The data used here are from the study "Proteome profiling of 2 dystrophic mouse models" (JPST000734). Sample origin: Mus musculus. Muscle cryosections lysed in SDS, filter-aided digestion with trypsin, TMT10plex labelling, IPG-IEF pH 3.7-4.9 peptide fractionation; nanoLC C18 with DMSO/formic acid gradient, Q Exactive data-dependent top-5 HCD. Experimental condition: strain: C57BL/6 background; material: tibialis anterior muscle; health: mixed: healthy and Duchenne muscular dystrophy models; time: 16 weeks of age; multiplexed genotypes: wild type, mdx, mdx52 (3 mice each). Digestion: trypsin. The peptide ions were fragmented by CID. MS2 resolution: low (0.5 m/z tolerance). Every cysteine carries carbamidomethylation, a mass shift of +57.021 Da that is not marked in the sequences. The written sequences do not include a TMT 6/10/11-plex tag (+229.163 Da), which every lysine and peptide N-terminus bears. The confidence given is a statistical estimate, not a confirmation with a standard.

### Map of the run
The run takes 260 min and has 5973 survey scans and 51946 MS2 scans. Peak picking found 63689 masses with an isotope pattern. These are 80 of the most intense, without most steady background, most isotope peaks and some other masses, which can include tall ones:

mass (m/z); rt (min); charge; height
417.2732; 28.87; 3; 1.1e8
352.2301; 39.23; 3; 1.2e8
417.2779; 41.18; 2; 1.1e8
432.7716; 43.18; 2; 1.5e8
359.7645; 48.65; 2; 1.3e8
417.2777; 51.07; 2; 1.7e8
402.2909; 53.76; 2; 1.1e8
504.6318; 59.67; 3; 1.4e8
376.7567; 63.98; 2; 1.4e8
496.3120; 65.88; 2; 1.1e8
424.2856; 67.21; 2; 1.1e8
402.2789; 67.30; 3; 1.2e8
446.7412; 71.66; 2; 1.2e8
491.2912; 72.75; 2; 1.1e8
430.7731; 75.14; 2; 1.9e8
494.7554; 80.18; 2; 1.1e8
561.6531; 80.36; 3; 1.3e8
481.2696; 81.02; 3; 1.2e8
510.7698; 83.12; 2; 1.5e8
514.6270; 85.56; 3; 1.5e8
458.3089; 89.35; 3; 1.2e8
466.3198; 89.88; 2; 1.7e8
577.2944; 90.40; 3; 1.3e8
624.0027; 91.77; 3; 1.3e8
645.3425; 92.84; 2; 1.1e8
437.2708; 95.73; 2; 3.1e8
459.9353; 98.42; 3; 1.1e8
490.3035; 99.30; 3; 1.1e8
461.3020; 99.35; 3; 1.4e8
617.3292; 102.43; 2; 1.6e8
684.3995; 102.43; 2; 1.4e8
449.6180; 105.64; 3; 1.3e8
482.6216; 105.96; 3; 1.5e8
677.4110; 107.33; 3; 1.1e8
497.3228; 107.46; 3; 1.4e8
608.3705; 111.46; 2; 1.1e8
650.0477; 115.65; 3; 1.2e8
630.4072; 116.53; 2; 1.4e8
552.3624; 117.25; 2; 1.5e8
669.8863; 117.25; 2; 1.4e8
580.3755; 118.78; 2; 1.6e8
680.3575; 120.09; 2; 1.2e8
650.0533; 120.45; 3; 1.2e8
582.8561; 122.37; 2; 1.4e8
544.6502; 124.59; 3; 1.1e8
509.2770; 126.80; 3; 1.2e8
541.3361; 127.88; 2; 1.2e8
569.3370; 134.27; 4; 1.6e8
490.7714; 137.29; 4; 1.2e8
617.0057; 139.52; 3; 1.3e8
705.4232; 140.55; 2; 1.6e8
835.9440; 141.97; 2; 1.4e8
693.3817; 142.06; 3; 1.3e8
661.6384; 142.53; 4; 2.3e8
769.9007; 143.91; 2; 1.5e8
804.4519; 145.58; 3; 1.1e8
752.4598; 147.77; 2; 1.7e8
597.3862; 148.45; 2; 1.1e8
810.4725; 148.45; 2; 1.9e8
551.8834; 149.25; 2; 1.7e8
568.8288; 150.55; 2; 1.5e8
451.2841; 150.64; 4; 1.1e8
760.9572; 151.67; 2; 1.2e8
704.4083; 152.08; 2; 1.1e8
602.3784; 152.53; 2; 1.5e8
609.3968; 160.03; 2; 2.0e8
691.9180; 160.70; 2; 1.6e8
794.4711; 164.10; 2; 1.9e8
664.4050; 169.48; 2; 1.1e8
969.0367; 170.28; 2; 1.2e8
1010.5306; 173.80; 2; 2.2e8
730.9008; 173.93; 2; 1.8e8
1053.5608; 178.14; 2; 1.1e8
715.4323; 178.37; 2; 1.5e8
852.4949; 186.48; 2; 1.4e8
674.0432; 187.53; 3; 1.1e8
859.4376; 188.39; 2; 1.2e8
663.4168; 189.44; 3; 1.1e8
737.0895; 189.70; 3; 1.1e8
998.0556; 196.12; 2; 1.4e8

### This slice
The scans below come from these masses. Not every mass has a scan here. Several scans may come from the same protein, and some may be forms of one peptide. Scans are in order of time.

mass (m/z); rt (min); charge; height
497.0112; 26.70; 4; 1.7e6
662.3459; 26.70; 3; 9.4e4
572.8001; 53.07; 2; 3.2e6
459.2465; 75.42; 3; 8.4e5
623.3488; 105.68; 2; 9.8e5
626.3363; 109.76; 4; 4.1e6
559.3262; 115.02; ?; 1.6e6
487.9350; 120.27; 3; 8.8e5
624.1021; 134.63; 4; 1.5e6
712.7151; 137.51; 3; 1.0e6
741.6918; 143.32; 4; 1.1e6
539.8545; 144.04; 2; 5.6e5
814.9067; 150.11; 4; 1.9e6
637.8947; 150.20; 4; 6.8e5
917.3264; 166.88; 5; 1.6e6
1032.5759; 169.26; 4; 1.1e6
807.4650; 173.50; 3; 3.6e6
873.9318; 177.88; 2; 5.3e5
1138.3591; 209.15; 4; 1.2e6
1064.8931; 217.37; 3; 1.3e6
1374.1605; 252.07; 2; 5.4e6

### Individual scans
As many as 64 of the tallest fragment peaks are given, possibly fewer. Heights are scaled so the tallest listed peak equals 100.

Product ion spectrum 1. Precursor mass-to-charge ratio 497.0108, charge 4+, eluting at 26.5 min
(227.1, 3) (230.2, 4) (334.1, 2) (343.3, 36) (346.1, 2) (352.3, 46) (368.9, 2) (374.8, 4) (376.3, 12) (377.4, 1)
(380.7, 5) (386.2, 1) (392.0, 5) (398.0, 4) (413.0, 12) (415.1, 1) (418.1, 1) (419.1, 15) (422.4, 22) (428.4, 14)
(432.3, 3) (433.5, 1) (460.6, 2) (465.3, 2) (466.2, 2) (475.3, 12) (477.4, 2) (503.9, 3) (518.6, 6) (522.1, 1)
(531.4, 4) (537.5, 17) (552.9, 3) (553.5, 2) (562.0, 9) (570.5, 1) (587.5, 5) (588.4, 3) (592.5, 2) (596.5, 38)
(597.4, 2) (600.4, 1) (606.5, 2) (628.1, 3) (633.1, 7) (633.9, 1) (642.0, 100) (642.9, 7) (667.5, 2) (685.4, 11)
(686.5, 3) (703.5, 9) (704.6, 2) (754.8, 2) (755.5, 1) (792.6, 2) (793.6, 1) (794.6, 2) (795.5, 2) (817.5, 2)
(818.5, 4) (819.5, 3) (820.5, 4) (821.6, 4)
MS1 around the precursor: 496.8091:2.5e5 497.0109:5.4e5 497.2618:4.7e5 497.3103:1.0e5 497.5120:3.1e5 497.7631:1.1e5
What each peak is: 376.3 y1 +K, 606.5 y3 +ET, 703.5 y4 +P, 352.3 y4(2+), 562.0 b8(2+), 642.0 b9(2+) +C, 428.4 b9(3+), 754.8 b11(2+) +PE, 537.5 b12(3+) +T, 685.4 y4-H2O, 377.4 y1 iso1, 704.6 y4 iso1
Leading candidate: RANHTPESCPETK [high]
Protein: Titin (Ttn, A2ASS6)

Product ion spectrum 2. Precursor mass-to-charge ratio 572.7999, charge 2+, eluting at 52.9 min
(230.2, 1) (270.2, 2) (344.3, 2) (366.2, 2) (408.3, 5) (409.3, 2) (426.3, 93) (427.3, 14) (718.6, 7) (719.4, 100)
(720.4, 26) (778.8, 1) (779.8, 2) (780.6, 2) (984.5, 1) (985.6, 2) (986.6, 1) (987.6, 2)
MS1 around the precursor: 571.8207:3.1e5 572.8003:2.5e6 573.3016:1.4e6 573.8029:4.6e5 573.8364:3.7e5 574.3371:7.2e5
What each peak is: 426.3 y4, 344.3 b1 +N, 719.4 b4 +PYD, 408.3 y4-H2O, 427.3 y4 iso1, 720.4 b4 iso1
Leading candidate: NPYDPPGR [fairly high]
Protein: Titin (Ttn, A2ASS6)

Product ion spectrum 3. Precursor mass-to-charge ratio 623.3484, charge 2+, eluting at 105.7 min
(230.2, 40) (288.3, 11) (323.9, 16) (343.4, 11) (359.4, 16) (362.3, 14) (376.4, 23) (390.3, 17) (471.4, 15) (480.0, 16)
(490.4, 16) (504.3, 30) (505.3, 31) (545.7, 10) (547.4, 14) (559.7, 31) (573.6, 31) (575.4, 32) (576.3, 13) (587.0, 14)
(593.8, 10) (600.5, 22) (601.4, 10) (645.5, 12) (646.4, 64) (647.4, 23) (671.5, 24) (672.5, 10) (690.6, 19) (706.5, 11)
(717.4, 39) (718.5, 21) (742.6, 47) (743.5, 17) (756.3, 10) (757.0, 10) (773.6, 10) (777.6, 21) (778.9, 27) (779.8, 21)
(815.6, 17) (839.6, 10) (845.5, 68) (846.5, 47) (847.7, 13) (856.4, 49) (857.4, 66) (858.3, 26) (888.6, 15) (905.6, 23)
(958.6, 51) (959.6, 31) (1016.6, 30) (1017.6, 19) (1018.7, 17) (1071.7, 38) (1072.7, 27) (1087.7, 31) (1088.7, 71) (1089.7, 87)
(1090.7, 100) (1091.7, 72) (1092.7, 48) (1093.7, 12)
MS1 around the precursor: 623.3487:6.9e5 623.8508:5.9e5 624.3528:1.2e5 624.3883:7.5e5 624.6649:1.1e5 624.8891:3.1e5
What each peak is: 288.3 y2 +IR, 600.5 y5 +AQL, 671.5 y6 +A, 742.6 y7 +A, 856.4 y8 +N, 390.3 b1 +C, 504.3 b2 +N, 575.4 b3 +A, 646.4 b4 +A, 717.4 b5 +A, 845.5 b6 +Q, 958.6 b7 +L, 1071.7 b8 +I, 362.3 a1, 547.4 a3, 576.3 b3 iso1, 601.4 y5 iso1, 647.4 b4 iso1, 672.5 y6 iso1, 718.5 b5 iso1, 743.5 y7 iso1, 846.5 b6 iso1, 959.6 b7 iso1, 1072.7 b8 iso1
Leading candidate: CNAAAQLIR [high]
Protein: Titin (Ttn, A2ASS6)

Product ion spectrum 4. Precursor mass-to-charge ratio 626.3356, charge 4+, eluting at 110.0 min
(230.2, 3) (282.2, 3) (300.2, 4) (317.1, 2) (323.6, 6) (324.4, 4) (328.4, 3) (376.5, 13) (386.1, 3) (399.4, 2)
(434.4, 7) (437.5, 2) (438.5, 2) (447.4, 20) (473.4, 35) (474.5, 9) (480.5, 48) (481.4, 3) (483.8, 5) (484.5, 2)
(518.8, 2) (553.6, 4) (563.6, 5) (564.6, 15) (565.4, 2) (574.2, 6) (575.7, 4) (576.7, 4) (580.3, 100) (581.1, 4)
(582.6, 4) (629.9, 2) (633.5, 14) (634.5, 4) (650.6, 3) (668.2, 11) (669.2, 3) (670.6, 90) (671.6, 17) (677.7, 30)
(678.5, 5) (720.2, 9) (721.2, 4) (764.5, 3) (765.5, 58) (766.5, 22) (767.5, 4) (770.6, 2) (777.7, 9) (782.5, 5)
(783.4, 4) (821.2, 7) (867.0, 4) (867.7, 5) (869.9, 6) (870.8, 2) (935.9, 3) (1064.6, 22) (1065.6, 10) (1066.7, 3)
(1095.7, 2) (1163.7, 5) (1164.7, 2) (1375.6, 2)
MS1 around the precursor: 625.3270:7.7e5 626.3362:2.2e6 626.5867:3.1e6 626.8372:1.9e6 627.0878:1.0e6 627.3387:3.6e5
What each peak is: 376.5 y1 +K, 473.4 y2 +P, 633.5 y3 +C, 770.6 y4 +H, 564.6 y5(2+) +K, 670.6 y7(2+) +PD, 720.2 y8(2+) +V, 480.5 y8(3+), 777.7 y9(2+) +D, 821.2 y10(2+) +S, 580.3 y11(3+) +P, 650.6 b4, 765.5 b5 +D, 1064.6 b8 +PSD, 1163.7 b9 +V, 582.6 b9(2+), 1375.6 b11 +PD, 867.0 b12(2+) +K, 677.7 b14(3+) +HC, 474.5 y2 iso1, 634.5 y3 iso1, 766.5 b5 iso1, 1065.6 b8 iso1, 1164.7 b9 iso1
Leading candidate: IGYSDPSDVPDKHCPK [high]
Protein: Titin (Ttn, A2ASS6)

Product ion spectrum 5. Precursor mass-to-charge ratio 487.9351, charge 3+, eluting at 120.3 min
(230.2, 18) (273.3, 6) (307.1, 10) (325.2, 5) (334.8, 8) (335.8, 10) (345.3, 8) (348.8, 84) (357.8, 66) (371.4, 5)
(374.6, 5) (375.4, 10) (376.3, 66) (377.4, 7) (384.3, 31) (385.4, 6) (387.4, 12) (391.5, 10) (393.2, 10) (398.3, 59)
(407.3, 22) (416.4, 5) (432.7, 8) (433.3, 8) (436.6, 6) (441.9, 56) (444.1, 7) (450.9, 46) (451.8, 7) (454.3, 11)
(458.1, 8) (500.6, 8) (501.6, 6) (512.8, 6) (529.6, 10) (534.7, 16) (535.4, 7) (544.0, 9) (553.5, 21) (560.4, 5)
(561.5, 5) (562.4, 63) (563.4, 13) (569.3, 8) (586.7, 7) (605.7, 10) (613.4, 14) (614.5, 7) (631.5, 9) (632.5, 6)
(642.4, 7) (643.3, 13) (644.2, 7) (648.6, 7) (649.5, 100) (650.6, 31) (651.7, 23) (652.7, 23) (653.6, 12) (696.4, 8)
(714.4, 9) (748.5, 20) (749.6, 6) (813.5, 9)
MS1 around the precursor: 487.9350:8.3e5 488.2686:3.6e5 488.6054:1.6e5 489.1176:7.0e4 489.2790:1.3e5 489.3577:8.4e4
What each peak is: 376.3 y1 +K, 562.4 y2 +W, 649.5 y3 +S, 748.5 y4 +V, 345.3 b1 +D, 613.4 b3 +HM, 307.1 b3(2+), 714.4 b4 +T, 357.8 b4(2+), 813.5 b5 +V, 407.3 b5(2+), 450.9 b6(2+) +S, 544.0 b7(2+) +W, 416.4 y5-H2O(2+), 696.4 b4-H2O, 348.8 b4-H2O(2+), 398.3 b5-H2O(2+), 441.9 b6-H2O(2+), 454.3 a2, 377.4 y1 iso1, 563.4 y2 iso1, 614.5 b3 iso1, 650.6 y3 iso1, 749.6 y4 iso1
Leading candidate: DHMTVSWK [high]
Protein: Titin (Ttn, A2ASS6)

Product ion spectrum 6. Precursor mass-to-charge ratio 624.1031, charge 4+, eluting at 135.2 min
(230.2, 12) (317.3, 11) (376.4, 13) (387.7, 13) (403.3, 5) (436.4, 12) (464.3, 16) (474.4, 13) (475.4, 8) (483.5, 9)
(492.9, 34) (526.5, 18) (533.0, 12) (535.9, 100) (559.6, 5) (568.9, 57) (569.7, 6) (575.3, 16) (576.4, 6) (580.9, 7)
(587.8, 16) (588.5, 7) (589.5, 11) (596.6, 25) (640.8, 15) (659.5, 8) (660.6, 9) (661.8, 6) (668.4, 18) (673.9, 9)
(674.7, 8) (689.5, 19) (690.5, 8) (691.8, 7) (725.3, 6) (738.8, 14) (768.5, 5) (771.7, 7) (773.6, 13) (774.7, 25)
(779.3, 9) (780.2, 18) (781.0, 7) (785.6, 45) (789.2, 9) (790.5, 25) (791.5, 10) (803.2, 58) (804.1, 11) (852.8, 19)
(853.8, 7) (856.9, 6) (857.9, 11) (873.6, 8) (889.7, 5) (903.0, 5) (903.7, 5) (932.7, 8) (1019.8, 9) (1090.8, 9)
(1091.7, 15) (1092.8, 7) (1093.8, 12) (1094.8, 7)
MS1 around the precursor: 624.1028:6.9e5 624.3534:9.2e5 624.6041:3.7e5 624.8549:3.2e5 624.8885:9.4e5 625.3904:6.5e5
What each peak is: 403.3 y3 +VER, 474.4 y4 +A, 575.3 y5 +T, 689.5 y6 +N, 790.5 y7 +T, 889.7 y8 +V, 580.9 b4(2+), 738.8 b6(2+) +WE, 803.2 b7(2+) +E, 535.9 b7(3+), 852.8 b8(2+) +V, 568.9 b8(3+), 640.8 b10(3+) +TN, 436.4 y8-H2O(2+), 559.6 a1, 576.4 y5 iso1, 690.5 y6 iso1, 791.5 y7 iso1
Leading candidate: KKSEWEEVTNTAVER [high]
Protein: Titin (Ttn, A2ASS6)

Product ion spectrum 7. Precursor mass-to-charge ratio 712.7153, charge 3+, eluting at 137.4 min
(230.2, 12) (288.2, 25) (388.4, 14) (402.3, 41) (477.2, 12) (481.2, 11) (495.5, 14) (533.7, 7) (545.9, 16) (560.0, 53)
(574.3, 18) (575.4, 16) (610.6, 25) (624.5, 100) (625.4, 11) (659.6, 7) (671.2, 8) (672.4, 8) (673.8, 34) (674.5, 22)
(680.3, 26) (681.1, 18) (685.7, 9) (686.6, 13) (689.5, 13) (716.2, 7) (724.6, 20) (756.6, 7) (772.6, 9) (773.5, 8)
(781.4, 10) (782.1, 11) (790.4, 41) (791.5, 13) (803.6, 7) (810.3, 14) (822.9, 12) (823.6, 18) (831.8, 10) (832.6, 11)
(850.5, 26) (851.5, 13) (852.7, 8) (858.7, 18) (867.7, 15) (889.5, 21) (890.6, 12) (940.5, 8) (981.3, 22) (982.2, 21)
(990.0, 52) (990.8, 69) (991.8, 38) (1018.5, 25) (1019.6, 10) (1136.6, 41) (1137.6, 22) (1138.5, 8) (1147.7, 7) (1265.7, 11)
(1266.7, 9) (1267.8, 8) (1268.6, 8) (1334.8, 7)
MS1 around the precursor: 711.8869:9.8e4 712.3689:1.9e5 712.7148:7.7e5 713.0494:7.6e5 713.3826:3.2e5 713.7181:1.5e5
Relative to scan 6, this peptide measures about 357.26 Da lighter. Shared peaks include that scan's y5, y6, y7 and y8. Moved by the same mass, divided by the ion's charge: scan 6's b4(2+) to 402.3 (b3(2+) here), b6(2+) to 560.0 (b5(2+) here), b7(2+) to 624.5 (b6(2+) here), b8(2+) to 673.8 (b7(2+) here).
What each peak is: 575.4 y5, 288.2 y5(2+), 689.5 y6 +N, 790.4 y7 +T, 889.5 y8 +V, 1018.5 y9 +E, 1147.7 y10 +E, 574.3 y10(2+), 674.5 b2 +KS, 803.6 b3 +E, 402.3 b3(2+), 495.5 b4(2+) +W, 560.0 b5(2+) +E, 624.5 b6(2+) +E, 673.8 b7(2+) +V, 724.6 b8(2+) +T, 781.4 b9(2+) +N, 831.8 b10(2+) +T, 867.7 b11(2+) +A, 672.4 y6-NH3, 772.6 b9-H2O(2+), 858.7 b11-H2O(2+), 791.5 y7 iso1, 890.6 y8 iso1, 1019.6 y9 iso1
Leading candidate: KSEWEEVTNTAVER [high]
Protein: Titin (Ttn, A2ASS6)

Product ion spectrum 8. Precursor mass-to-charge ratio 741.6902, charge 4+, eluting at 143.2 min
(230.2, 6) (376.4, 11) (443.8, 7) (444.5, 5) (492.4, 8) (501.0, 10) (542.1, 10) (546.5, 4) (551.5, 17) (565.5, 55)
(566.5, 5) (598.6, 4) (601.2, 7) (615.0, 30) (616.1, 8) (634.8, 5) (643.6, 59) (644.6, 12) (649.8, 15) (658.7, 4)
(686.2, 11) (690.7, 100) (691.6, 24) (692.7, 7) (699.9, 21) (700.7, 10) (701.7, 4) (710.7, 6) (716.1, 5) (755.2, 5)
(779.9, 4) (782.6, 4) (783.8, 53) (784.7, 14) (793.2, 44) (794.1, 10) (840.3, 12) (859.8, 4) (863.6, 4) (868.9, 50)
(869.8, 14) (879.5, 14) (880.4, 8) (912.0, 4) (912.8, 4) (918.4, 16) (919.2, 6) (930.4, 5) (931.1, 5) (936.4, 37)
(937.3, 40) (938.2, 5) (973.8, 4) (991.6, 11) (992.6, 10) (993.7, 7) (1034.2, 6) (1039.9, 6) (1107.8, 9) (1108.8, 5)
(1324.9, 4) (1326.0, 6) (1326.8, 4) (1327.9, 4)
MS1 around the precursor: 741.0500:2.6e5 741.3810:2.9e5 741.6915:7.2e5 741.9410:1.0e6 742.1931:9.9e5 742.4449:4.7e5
What each peak is: 376.4 y1 +K, 546.5 y3 +VA, 542.1 y8(2+), 690.7 y11(2+) +PSL, 755.2 y12(2+) +E, 783.8 y13(2+) +G, 840.3 y14(2+) +I, 868.9 y15(2+) +G, 918.4 y16(2+) +V, 1039.9 y18(2+) +NE, 879.5 y21(3+) +KAE, 443.8 b4(2+), 501.0 b5(2+) +N, 565.5 b6(2+) +E, 615.0 b7(2+) +V, 643.6 b8(2+) +G, 699.9 b9(2+) +I, 793.2 b11(2+) +GE
Leading candidate: VKAENEVGIGEPSLPSRPVVAK [high]
Protein: Titin (Ttn, A2ASS6)

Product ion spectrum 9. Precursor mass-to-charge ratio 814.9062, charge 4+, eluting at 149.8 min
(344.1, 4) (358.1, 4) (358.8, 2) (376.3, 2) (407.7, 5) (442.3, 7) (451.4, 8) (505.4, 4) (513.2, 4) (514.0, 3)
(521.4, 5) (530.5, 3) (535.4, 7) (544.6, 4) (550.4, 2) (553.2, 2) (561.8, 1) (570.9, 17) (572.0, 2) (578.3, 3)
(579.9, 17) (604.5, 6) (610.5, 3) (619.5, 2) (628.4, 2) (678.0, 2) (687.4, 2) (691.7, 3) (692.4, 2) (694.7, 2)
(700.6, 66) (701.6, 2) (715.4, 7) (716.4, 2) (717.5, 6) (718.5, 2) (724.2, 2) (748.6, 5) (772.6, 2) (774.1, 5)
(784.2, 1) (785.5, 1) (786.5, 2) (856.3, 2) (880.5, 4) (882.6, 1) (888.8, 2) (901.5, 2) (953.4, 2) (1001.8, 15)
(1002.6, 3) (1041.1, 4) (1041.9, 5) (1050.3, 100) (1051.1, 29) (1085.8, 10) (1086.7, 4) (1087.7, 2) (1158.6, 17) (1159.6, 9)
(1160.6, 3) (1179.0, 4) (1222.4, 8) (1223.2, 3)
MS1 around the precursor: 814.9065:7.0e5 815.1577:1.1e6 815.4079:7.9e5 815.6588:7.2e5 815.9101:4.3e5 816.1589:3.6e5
What each peak is: 505.4 y2 +EK, 604.5 y3 +V, 717.5 y4 +I, 880.5 y5 +Y, 774.1 y12(2+), 1001.8 y16(2+), 1050.3 y17(2+) +P, 700.6 y17(3+), 1085.8 y18(2+) +A, 1222.4 y20(2+) +SW, 578.3 b3 +TSC, 715.4 b4 +H, 407.7 b5(2+) +V, 901.5 b6 +S, 451.4 b6(2+), 1158.6 b8 +WA, 579.9 b8(2+), 1041.1 y17-H2O(2+), 570.9 b8-H2O(2+), 716.4 b4 iso1, 718.5 y4 iso1, 1159.6 b8 iso1
Leading candidate: TSCHVSWAPPENDGGSQVTHYIVEK [high]
Protein: Titin (Ttn, A2ASS6)

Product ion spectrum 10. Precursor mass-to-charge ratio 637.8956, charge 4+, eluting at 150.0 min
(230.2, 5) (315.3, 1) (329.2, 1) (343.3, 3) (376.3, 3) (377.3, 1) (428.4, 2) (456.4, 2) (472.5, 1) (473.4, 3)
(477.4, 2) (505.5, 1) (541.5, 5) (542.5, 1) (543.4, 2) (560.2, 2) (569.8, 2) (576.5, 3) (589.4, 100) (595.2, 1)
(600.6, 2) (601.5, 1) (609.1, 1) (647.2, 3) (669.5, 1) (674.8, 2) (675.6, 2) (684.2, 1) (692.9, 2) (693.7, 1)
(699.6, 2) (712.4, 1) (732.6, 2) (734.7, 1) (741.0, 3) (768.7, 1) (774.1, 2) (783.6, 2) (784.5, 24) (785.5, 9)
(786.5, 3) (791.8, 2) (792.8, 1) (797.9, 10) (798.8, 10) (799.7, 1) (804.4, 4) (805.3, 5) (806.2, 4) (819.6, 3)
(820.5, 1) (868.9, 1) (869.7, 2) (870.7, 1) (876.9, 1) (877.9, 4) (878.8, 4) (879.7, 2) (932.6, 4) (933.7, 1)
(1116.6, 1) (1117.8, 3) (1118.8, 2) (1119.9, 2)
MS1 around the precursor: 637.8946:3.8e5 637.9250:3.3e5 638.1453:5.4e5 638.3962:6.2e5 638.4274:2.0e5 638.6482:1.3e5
What each peak is: 376.3 y1 +K, 473.4 y2 +P, 589.4 y12(3+), 741.0 y16(3+), 784.5 b5, 456.4 y2-NH3, 774.1 b12-H2O(2+), 785.5 b5 iso1
Leading candidate: VVIQDPYRLPGPPGKPK [high]
Protein: Titin (Ttn, A2ASS6)

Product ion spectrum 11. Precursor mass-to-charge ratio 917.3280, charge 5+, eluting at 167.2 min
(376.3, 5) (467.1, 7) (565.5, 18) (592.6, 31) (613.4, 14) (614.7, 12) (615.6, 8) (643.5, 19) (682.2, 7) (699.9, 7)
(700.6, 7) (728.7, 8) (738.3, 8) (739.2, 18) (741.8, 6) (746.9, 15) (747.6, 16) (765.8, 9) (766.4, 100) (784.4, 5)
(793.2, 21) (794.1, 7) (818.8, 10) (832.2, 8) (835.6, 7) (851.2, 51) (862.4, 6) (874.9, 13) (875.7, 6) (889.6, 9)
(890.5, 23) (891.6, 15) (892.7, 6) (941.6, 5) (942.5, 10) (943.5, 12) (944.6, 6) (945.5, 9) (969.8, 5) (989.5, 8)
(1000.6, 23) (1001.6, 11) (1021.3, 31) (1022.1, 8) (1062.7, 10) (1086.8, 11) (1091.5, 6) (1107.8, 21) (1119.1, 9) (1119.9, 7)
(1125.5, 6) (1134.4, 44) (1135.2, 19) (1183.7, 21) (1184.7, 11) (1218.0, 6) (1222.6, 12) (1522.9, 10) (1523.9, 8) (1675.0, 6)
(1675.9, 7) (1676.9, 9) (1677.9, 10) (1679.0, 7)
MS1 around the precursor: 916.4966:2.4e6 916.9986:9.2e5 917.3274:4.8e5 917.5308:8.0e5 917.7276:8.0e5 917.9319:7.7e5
Relative to scan 8, this peptide measures about 1618.87 Da heavier. Shared peaks include scan 8's b6(2+), b7(2+), b8(2+), b9(2+), b11(2+) and y1. Moved by the same mass, divided by the ion's charge: that scan's y15(2+) to 1677.9 (y28(2+) here).
What each peak is: 376.3 y1 +K, 738.3 y4 +TNF, 835.6 y5 +P, 467.1 y6(2+) +P, 989.5 y7 +G, 1086.8 y8 +P, 1183.7 y9 +P, 592.6 y9(2+), 1522.9 y12 +PIE, 1677.9 y28(2+), 1119.1 y28(3+), 1000.6 b5, 565.5 b6(2+) +E, 614.7 b7(2+) +V, 643.5 b8(2+) +G, 699.9 b9(2+) +I, 728.7 b10(2+) +G, 793.2 b11(2+) +E, 941.6 b14(2+) +PSL, 1021.3 b23(3+), 1134.4 b26(3+) +PIE, 1218.0 b29(3+) +PPG, 1001.6 b5 iso1, 1184.7 y9 iso1, 1523.9 y12 iso1
Leading candidate: VKAENEVGIGEPSLPSRPVVAKDPIEPPGPPTNFK [high]
Protein: Titin (Ttn, A2ASS6)

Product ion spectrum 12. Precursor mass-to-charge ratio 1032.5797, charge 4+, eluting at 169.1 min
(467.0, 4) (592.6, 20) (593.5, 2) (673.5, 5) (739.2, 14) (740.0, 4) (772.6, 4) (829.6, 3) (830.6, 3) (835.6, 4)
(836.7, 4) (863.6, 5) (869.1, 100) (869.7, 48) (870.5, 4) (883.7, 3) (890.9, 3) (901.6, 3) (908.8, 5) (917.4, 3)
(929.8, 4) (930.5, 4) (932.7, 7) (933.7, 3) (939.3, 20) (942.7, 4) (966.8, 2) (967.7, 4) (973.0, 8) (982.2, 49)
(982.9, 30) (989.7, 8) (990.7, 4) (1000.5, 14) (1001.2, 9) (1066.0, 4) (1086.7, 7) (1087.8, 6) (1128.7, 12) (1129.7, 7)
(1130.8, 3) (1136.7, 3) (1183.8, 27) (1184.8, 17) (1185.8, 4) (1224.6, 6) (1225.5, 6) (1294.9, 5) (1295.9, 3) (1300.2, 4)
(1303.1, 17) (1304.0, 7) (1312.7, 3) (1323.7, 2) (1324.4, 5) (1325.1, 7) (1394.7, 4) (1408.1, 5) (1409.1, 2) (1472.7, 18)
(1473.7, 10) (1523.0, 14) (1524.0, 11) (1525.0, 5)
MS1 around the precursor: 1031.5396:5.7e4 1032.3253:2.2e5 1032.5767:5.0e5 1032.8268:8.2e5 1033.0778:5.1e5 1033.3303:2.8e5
What each peak is: 835.6 y5, 932.7 y6 +P, 467.0 y6(2+), 989.7 y7 +G, 1086.7 y8 +P, 1183.8 y9 +P, 592.6 y9(2+), 1523.0 y12 +PIE, 1000.5 y24(3+), 673.5 b4, 772.6 b5 +V, 829.6 b6 +G, 942.7 b7 +I, 1128.7 b9 +GE, 1312.7 b11 +PS, 883.7 b15(2+), 1472.7 b24(2+), 869.1 y20(3+) or b21(3+), 939.3 y22(3+) or b23(3+), 1303.1 y20(2+) or b21(2+), 933.7 y6 iso1, 990.7 y7 iso1, 1087.8 y8 iso1, 1129.7 b9 iso1, 1184.8 y9 iso1, 1524.0 y12 iso1
Leading candidate: AENEVGIGEPSLPSRPVVAKDPIEPPGPPTNFK isolated at M+1 [medium]
Protein: Titin (Ttn, A2ASS6), if the peptide is right

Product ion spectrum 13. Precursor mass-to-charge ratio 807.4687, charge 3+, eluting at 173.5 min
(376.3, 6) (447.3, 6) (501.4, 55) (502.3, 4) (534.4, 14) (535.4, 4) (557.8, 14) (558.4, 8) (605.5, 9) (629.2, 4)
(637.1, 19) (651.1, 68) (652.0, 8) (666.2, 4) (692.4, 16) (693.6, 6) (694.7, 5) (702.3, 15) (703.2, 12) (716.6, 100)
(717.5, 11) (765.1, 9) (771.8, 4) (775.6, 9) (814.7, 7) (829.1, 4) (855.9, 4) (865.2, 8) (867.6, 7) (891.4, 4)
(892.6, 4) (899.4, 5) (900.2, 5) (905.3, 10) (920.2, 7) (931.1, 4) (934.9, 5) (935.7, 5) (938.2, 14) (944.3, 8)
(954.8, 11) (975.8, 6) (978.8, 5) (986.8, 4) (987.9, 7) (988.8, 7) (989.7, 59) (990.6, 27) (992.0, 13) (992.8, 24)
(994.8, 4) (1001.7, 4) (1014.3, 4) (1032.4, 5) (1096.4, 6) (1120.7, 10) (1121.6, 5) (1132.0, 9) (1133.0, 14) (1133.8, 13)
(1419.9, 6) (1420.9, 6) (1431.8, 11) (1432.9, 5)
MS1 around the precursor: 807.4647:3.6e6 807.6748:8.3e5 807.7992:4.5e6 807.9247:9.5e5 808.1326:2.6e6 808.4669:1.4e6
What each peak is: 376.3 y1 +K, 447.3 y2 +A, 534.4 y3 +S, 605.5 y4 +A, 692.4 y5 +S, 892.6 y7 +VT, 989.7 y8 +P, 1120.7 y9 +M, 1419.9 y11 +IW, 1001.7 b5, 557.8 b6(2+) +I, 651.1 b7(2+) +W, 1431.8 b8 +M, 716.6 b8(2+), 765.1 b9(2+) +P, 814.7 b10(2+) +V, 865.2 b11(2+) +T, 944.3 b13(2+) +SA, 501.4 a3 or b5(2+), 535.4 y3 iso1, 693.6 y5 iso1, 990.6 y8 iso1, 1121.6 y9 iso1, 1420.9 y11 iso1, 1432.9 b8 iso1
Leading candidate: ELGKDIWMPVTSASAK [high]
Protein: Titin (Ttn, A2ASS6)

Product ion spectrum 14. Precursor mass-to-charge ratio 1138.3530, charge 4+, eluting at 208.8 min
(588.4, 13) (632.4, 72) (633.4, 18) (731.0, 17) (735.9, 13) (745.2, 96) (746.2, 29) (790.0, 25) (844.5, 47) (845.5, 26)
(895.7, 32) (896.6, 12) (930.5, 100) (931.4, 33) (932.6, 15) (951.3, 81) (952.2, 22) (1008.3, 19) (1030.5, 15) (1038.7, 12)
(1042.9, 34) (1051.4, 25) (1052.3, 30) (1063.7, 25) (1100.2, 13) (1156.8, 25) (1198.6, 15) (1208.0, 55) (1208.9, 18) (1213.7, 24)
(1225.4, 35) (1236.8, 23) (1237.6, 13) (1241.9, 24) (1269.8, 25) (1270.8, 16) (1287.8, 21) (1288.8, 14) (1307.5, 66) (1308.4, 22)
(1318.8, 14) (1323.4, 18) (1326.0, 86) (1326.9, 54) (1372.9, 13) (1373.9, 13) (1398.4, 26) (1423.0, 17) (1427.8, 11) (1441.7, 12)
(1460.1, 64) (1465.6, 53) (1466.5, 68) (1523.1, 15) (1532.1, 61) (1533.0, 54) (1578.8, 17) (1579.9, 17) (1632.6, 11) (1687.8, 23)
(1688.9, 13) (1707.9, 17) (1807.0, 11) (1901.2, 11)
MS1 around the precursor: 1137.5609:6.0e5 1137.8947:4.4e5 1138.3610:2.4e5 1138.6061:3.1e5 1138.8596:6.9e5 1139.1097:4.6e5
What each peak is: 930.5 y8, 1287.8 y9 +K, 1578.8 y11 +YQ, 790.0 y11(2+), 1707.9 y12 +E, 1807.0 y13 +V, 1063.7 y16(2+) +GYV, 1225.4 y19(2+) +PIL, 1326.0 y22(2+) +GGS, 1532.1 y26(2+), 1307.5 y31(3+), 1398.4 y34(3+) +SAD, 632.4 b4, 844.5 b6 +LV, 1030.5 b7 +W, 1901.2 b13, 951.3 b13(2+), 1008.3 b15(2+) +GG, 1100.2 b17(2+) +SP, 1156.8 b18(2+) +I, 1213.7 b19(2+) +L, 1241.9 b20(2+) +G, 1323.4 b21(2+) +Y, 1372.9 b22(2+) +V, 1632.6 b26(2+), 1208.0 b27(3+) +K, 745.2 b9(2+) or b5, 1269.8 y9-H2O or y30(3+), 633.4 b4 iso1, 845.5 b6 iso1, 931.4 y8 iso1, 1288.8 y9 iso1, 1579.9 y11 iso1
Leading candidate: ESADLVWTKPLSDGGSPILGYVVEYQKPGTAQWDR [high]
Protein: Titin (Ttn, A2ASS6)

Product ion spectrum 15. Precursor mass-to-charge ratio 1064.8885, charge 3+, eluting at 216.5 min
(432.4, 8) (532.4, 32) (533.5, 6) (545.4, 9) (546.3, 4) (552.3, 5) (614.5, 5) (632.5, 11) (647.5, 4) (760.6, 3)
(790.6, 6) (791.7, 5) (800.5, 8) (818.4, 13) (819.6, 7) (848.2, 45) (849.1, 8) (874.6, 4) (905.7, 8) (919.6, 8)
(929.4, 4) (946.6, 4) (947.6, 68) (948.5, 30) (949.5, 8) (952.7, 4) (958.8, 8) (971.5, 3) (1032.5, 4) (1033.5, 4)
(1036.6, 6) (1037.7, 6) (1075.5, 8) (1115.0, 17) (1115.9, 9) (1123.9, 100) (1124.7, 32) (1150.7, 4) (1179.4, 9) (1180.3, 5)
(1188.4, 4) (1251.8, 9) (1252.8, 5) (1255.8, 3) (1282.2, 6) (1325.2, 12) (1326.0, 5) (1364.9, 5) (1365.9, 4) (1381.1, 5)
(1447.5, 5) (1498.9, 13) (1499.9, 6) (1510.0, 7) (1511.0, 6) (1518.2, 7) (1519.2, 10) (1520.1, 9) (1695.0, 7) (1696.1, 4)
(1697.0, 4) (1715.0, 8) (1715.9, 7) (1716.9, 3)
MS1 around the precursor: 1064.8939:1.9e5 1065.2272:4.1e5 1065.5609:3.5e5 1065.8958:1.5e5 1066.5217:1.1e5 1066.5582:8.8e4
What each peak is: 532.4 y2 +KR, 647.5 y3 +D, 760.6 y4 +I, 1036.6 y6 +YI, 1150.7 y7 +N, 1251.8 y8 +T, 1364.9 y9 +I, 1695.0 y13, 848.2 y13(2+), 905.7 y14(2+) +D, 1123.9 y18(2+), 1188.4 y19(2+) +E, 432.4 b2 +AM, 545.4 b3 +L, 632.5 b4 +S, 818.4 b5 +W, 947.6 b6 +E, 1498.9 b11, 971.5 b16(2+), 1510.0 b23(2+), 1179.4 y19-H2O(2+), 614.5 b4-H2O, 800.5 b5-H2O, 919.6 a6, 533.5 y2 iso1, 546.3 b3 iso1, 948.5 b6 iso1, 1252.8 y8 iso1, 1365.9 y9 iso1, 1499.9 b11 iso1, 1696.1 y13 iso1
Leading candidate: AMLSWEPPLEDGGSEITNYIIDKR [high]
Protein: Titin (Ttn, A2ASS6)

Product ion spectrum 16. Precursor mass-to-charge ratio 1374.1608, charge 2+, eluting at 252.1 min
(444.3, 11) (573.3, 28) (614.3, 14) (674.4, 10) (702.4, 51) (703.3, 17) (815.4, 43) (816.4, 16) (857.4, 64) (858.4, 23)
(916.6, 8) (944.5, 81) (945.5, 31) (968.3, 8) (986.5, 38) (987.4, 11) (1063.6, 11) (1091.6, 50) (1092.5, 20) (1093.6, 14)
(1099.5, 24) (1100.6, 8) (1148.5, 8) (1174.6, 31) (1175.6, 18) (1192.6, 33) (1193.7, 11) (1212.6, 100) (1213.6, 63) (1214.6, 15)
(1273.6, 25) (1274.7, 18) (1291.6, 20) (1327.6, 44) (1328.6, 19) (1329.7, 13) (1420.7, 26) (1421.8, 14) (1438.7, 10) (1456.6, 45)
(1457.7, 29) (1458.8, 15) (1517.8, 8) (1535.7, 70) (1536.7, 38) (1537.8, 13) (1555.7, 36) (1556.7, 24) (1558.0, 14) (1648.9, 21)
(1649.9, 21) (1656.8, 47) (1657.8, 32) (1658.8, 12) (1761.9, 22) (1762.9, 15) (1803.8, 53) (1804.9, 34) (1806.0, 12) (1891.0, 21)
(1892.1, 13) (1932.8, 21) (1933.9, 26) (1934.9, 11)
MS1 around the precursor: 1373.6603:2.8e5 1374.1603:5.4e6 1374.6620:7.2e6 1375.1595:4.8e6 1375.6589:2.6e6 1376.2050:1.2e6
What each peak is: 614.3 y4, 857.4 y7 +GGE, 986.5 y8 +E, 1099.5 y9 +I, 1212.6 y10 +L, 1327.6 y11 +D, 1456.6 y12 +E, 1555.7 y13 +V, 1656.8 y14 +T, 1803.8 y15 +F, 1932.8 y16 +E, 444.3 b2 +DV, 573.3 b3 +E, 702.4 b4 +E, 815.4 b5 +L, 944.5 b6 +E, 1091.6 b7 +F, 1192.6 b8 +T, 1291.6 b9 +V, 1420.7 b10 +E, 1535.7 b11 +D, 1648.9 b12 +L, 1761.9 b13 +I, 1891.0 b14 +E, 968.3 y8-H2O, 1438.7 y12-H2O, 1174.6 b8-H2O, 1273.6 b9-H2O, 1517.8 b11-H2O, 674.4 a4, 916.6 a6, 1063.6 a7, 703.3 b4 iso1, 816.4 b5 iso1, 858.4 y7 iso1, 945.5 b6 iso1, 987.4 y8 iso1, 1092.5 b7 iso1, 1100.6 y9 iso1, 1175.6 b8-H2O iso1, 1193.7 b8 iso1, 1213.6 y10 iso1, 1274.7 b9-H2O iso1, 1328.6 y11 iso1, 1421.8 b10 iso1, 1457.7 y12 iso1, 1536.7 b11 iso1, 1556.7 y13 iso1, 1649.9 b12 iso1, 1657.8 y14 iso1, 1762.9 b13 iso1, 1804.9 y15 iso1, 1892.1 b14 iso1, 1933.9 y16 iso1
Leading candidate: DVEELEFTVEDLIEGGEYEFR [high]
Protein: Titin (Ttn, A2ASS6)

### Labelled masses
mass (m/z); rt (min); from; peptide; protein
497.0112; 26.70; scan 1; RANHTPESCPETK; Ttn
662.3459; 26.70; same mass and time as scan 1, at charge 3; RANHTPESCPETK; Ttn
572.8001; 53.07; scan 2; NPYDPPGR; Ttn
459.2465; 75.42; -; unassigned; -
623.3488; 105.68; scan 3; CNAAAQLIR; Ttn
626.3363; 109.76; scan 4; IGYSDPSDVPDKHCPK; Ttn
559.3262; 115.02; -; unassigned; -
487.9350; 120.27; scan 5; DHMTVSWK; Ttn
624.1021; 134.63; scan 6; KKSEWEEVTNTAVER; Ttn
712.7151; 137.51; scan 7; KSEWEEVTNTAVER; Ttn
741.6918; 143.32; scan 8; VKAENEVGIGEPSLPSRPVVAK; Ttn
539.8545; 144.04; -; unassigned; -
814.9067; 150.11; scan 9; TSCHVSWAPPENDGGSQVTHYIVEK; Ttn
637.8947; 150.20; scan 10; VVIQDPYRLPGPPGKPK; Ttn
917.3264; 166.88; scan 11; VKAENEVGIGEPSLPSRPVVAKDPIEPPGPPTNFK; Ttn
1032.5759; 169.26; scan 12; AENEVGIGEPSLPSRPVVAKDPIEPPGPPTNFK isolated at M+1 (uncertain); Ttn, if the peptide is right
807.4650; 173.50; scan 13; ELGKDIWMPVTSASAK; Ttn
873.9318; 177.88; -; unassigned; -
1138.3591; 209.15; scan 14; ESADLVWTKPLSDGGSPILGYVVEYQKPGTAQWDR; Ttn
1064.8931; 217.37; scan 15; AMLSWEPPLEDGGSEITNYIIDKR; Ttn
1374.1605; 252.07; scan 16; DVEELEFTVEDLIEGGEYEFR; Ttn

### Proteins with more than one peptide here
- Scans 1, 2, 3, 4, 5, 6, 7, 8, 9, 10, 11, 13, 14, 15 and 16: 15 peptides of Titin (Ttn, A2ASS6). These scans cover residues 17331-17345, 17379-17395, 17859-17879, 18742-18757, 18950-18962, 19607-19641, 20259-20293, 20340-20348, 20502-20526, 21194-21217, 21272-21279, 21291-21298 and 21459-21474 of its 35213 residues. Scan 12 may belong here too.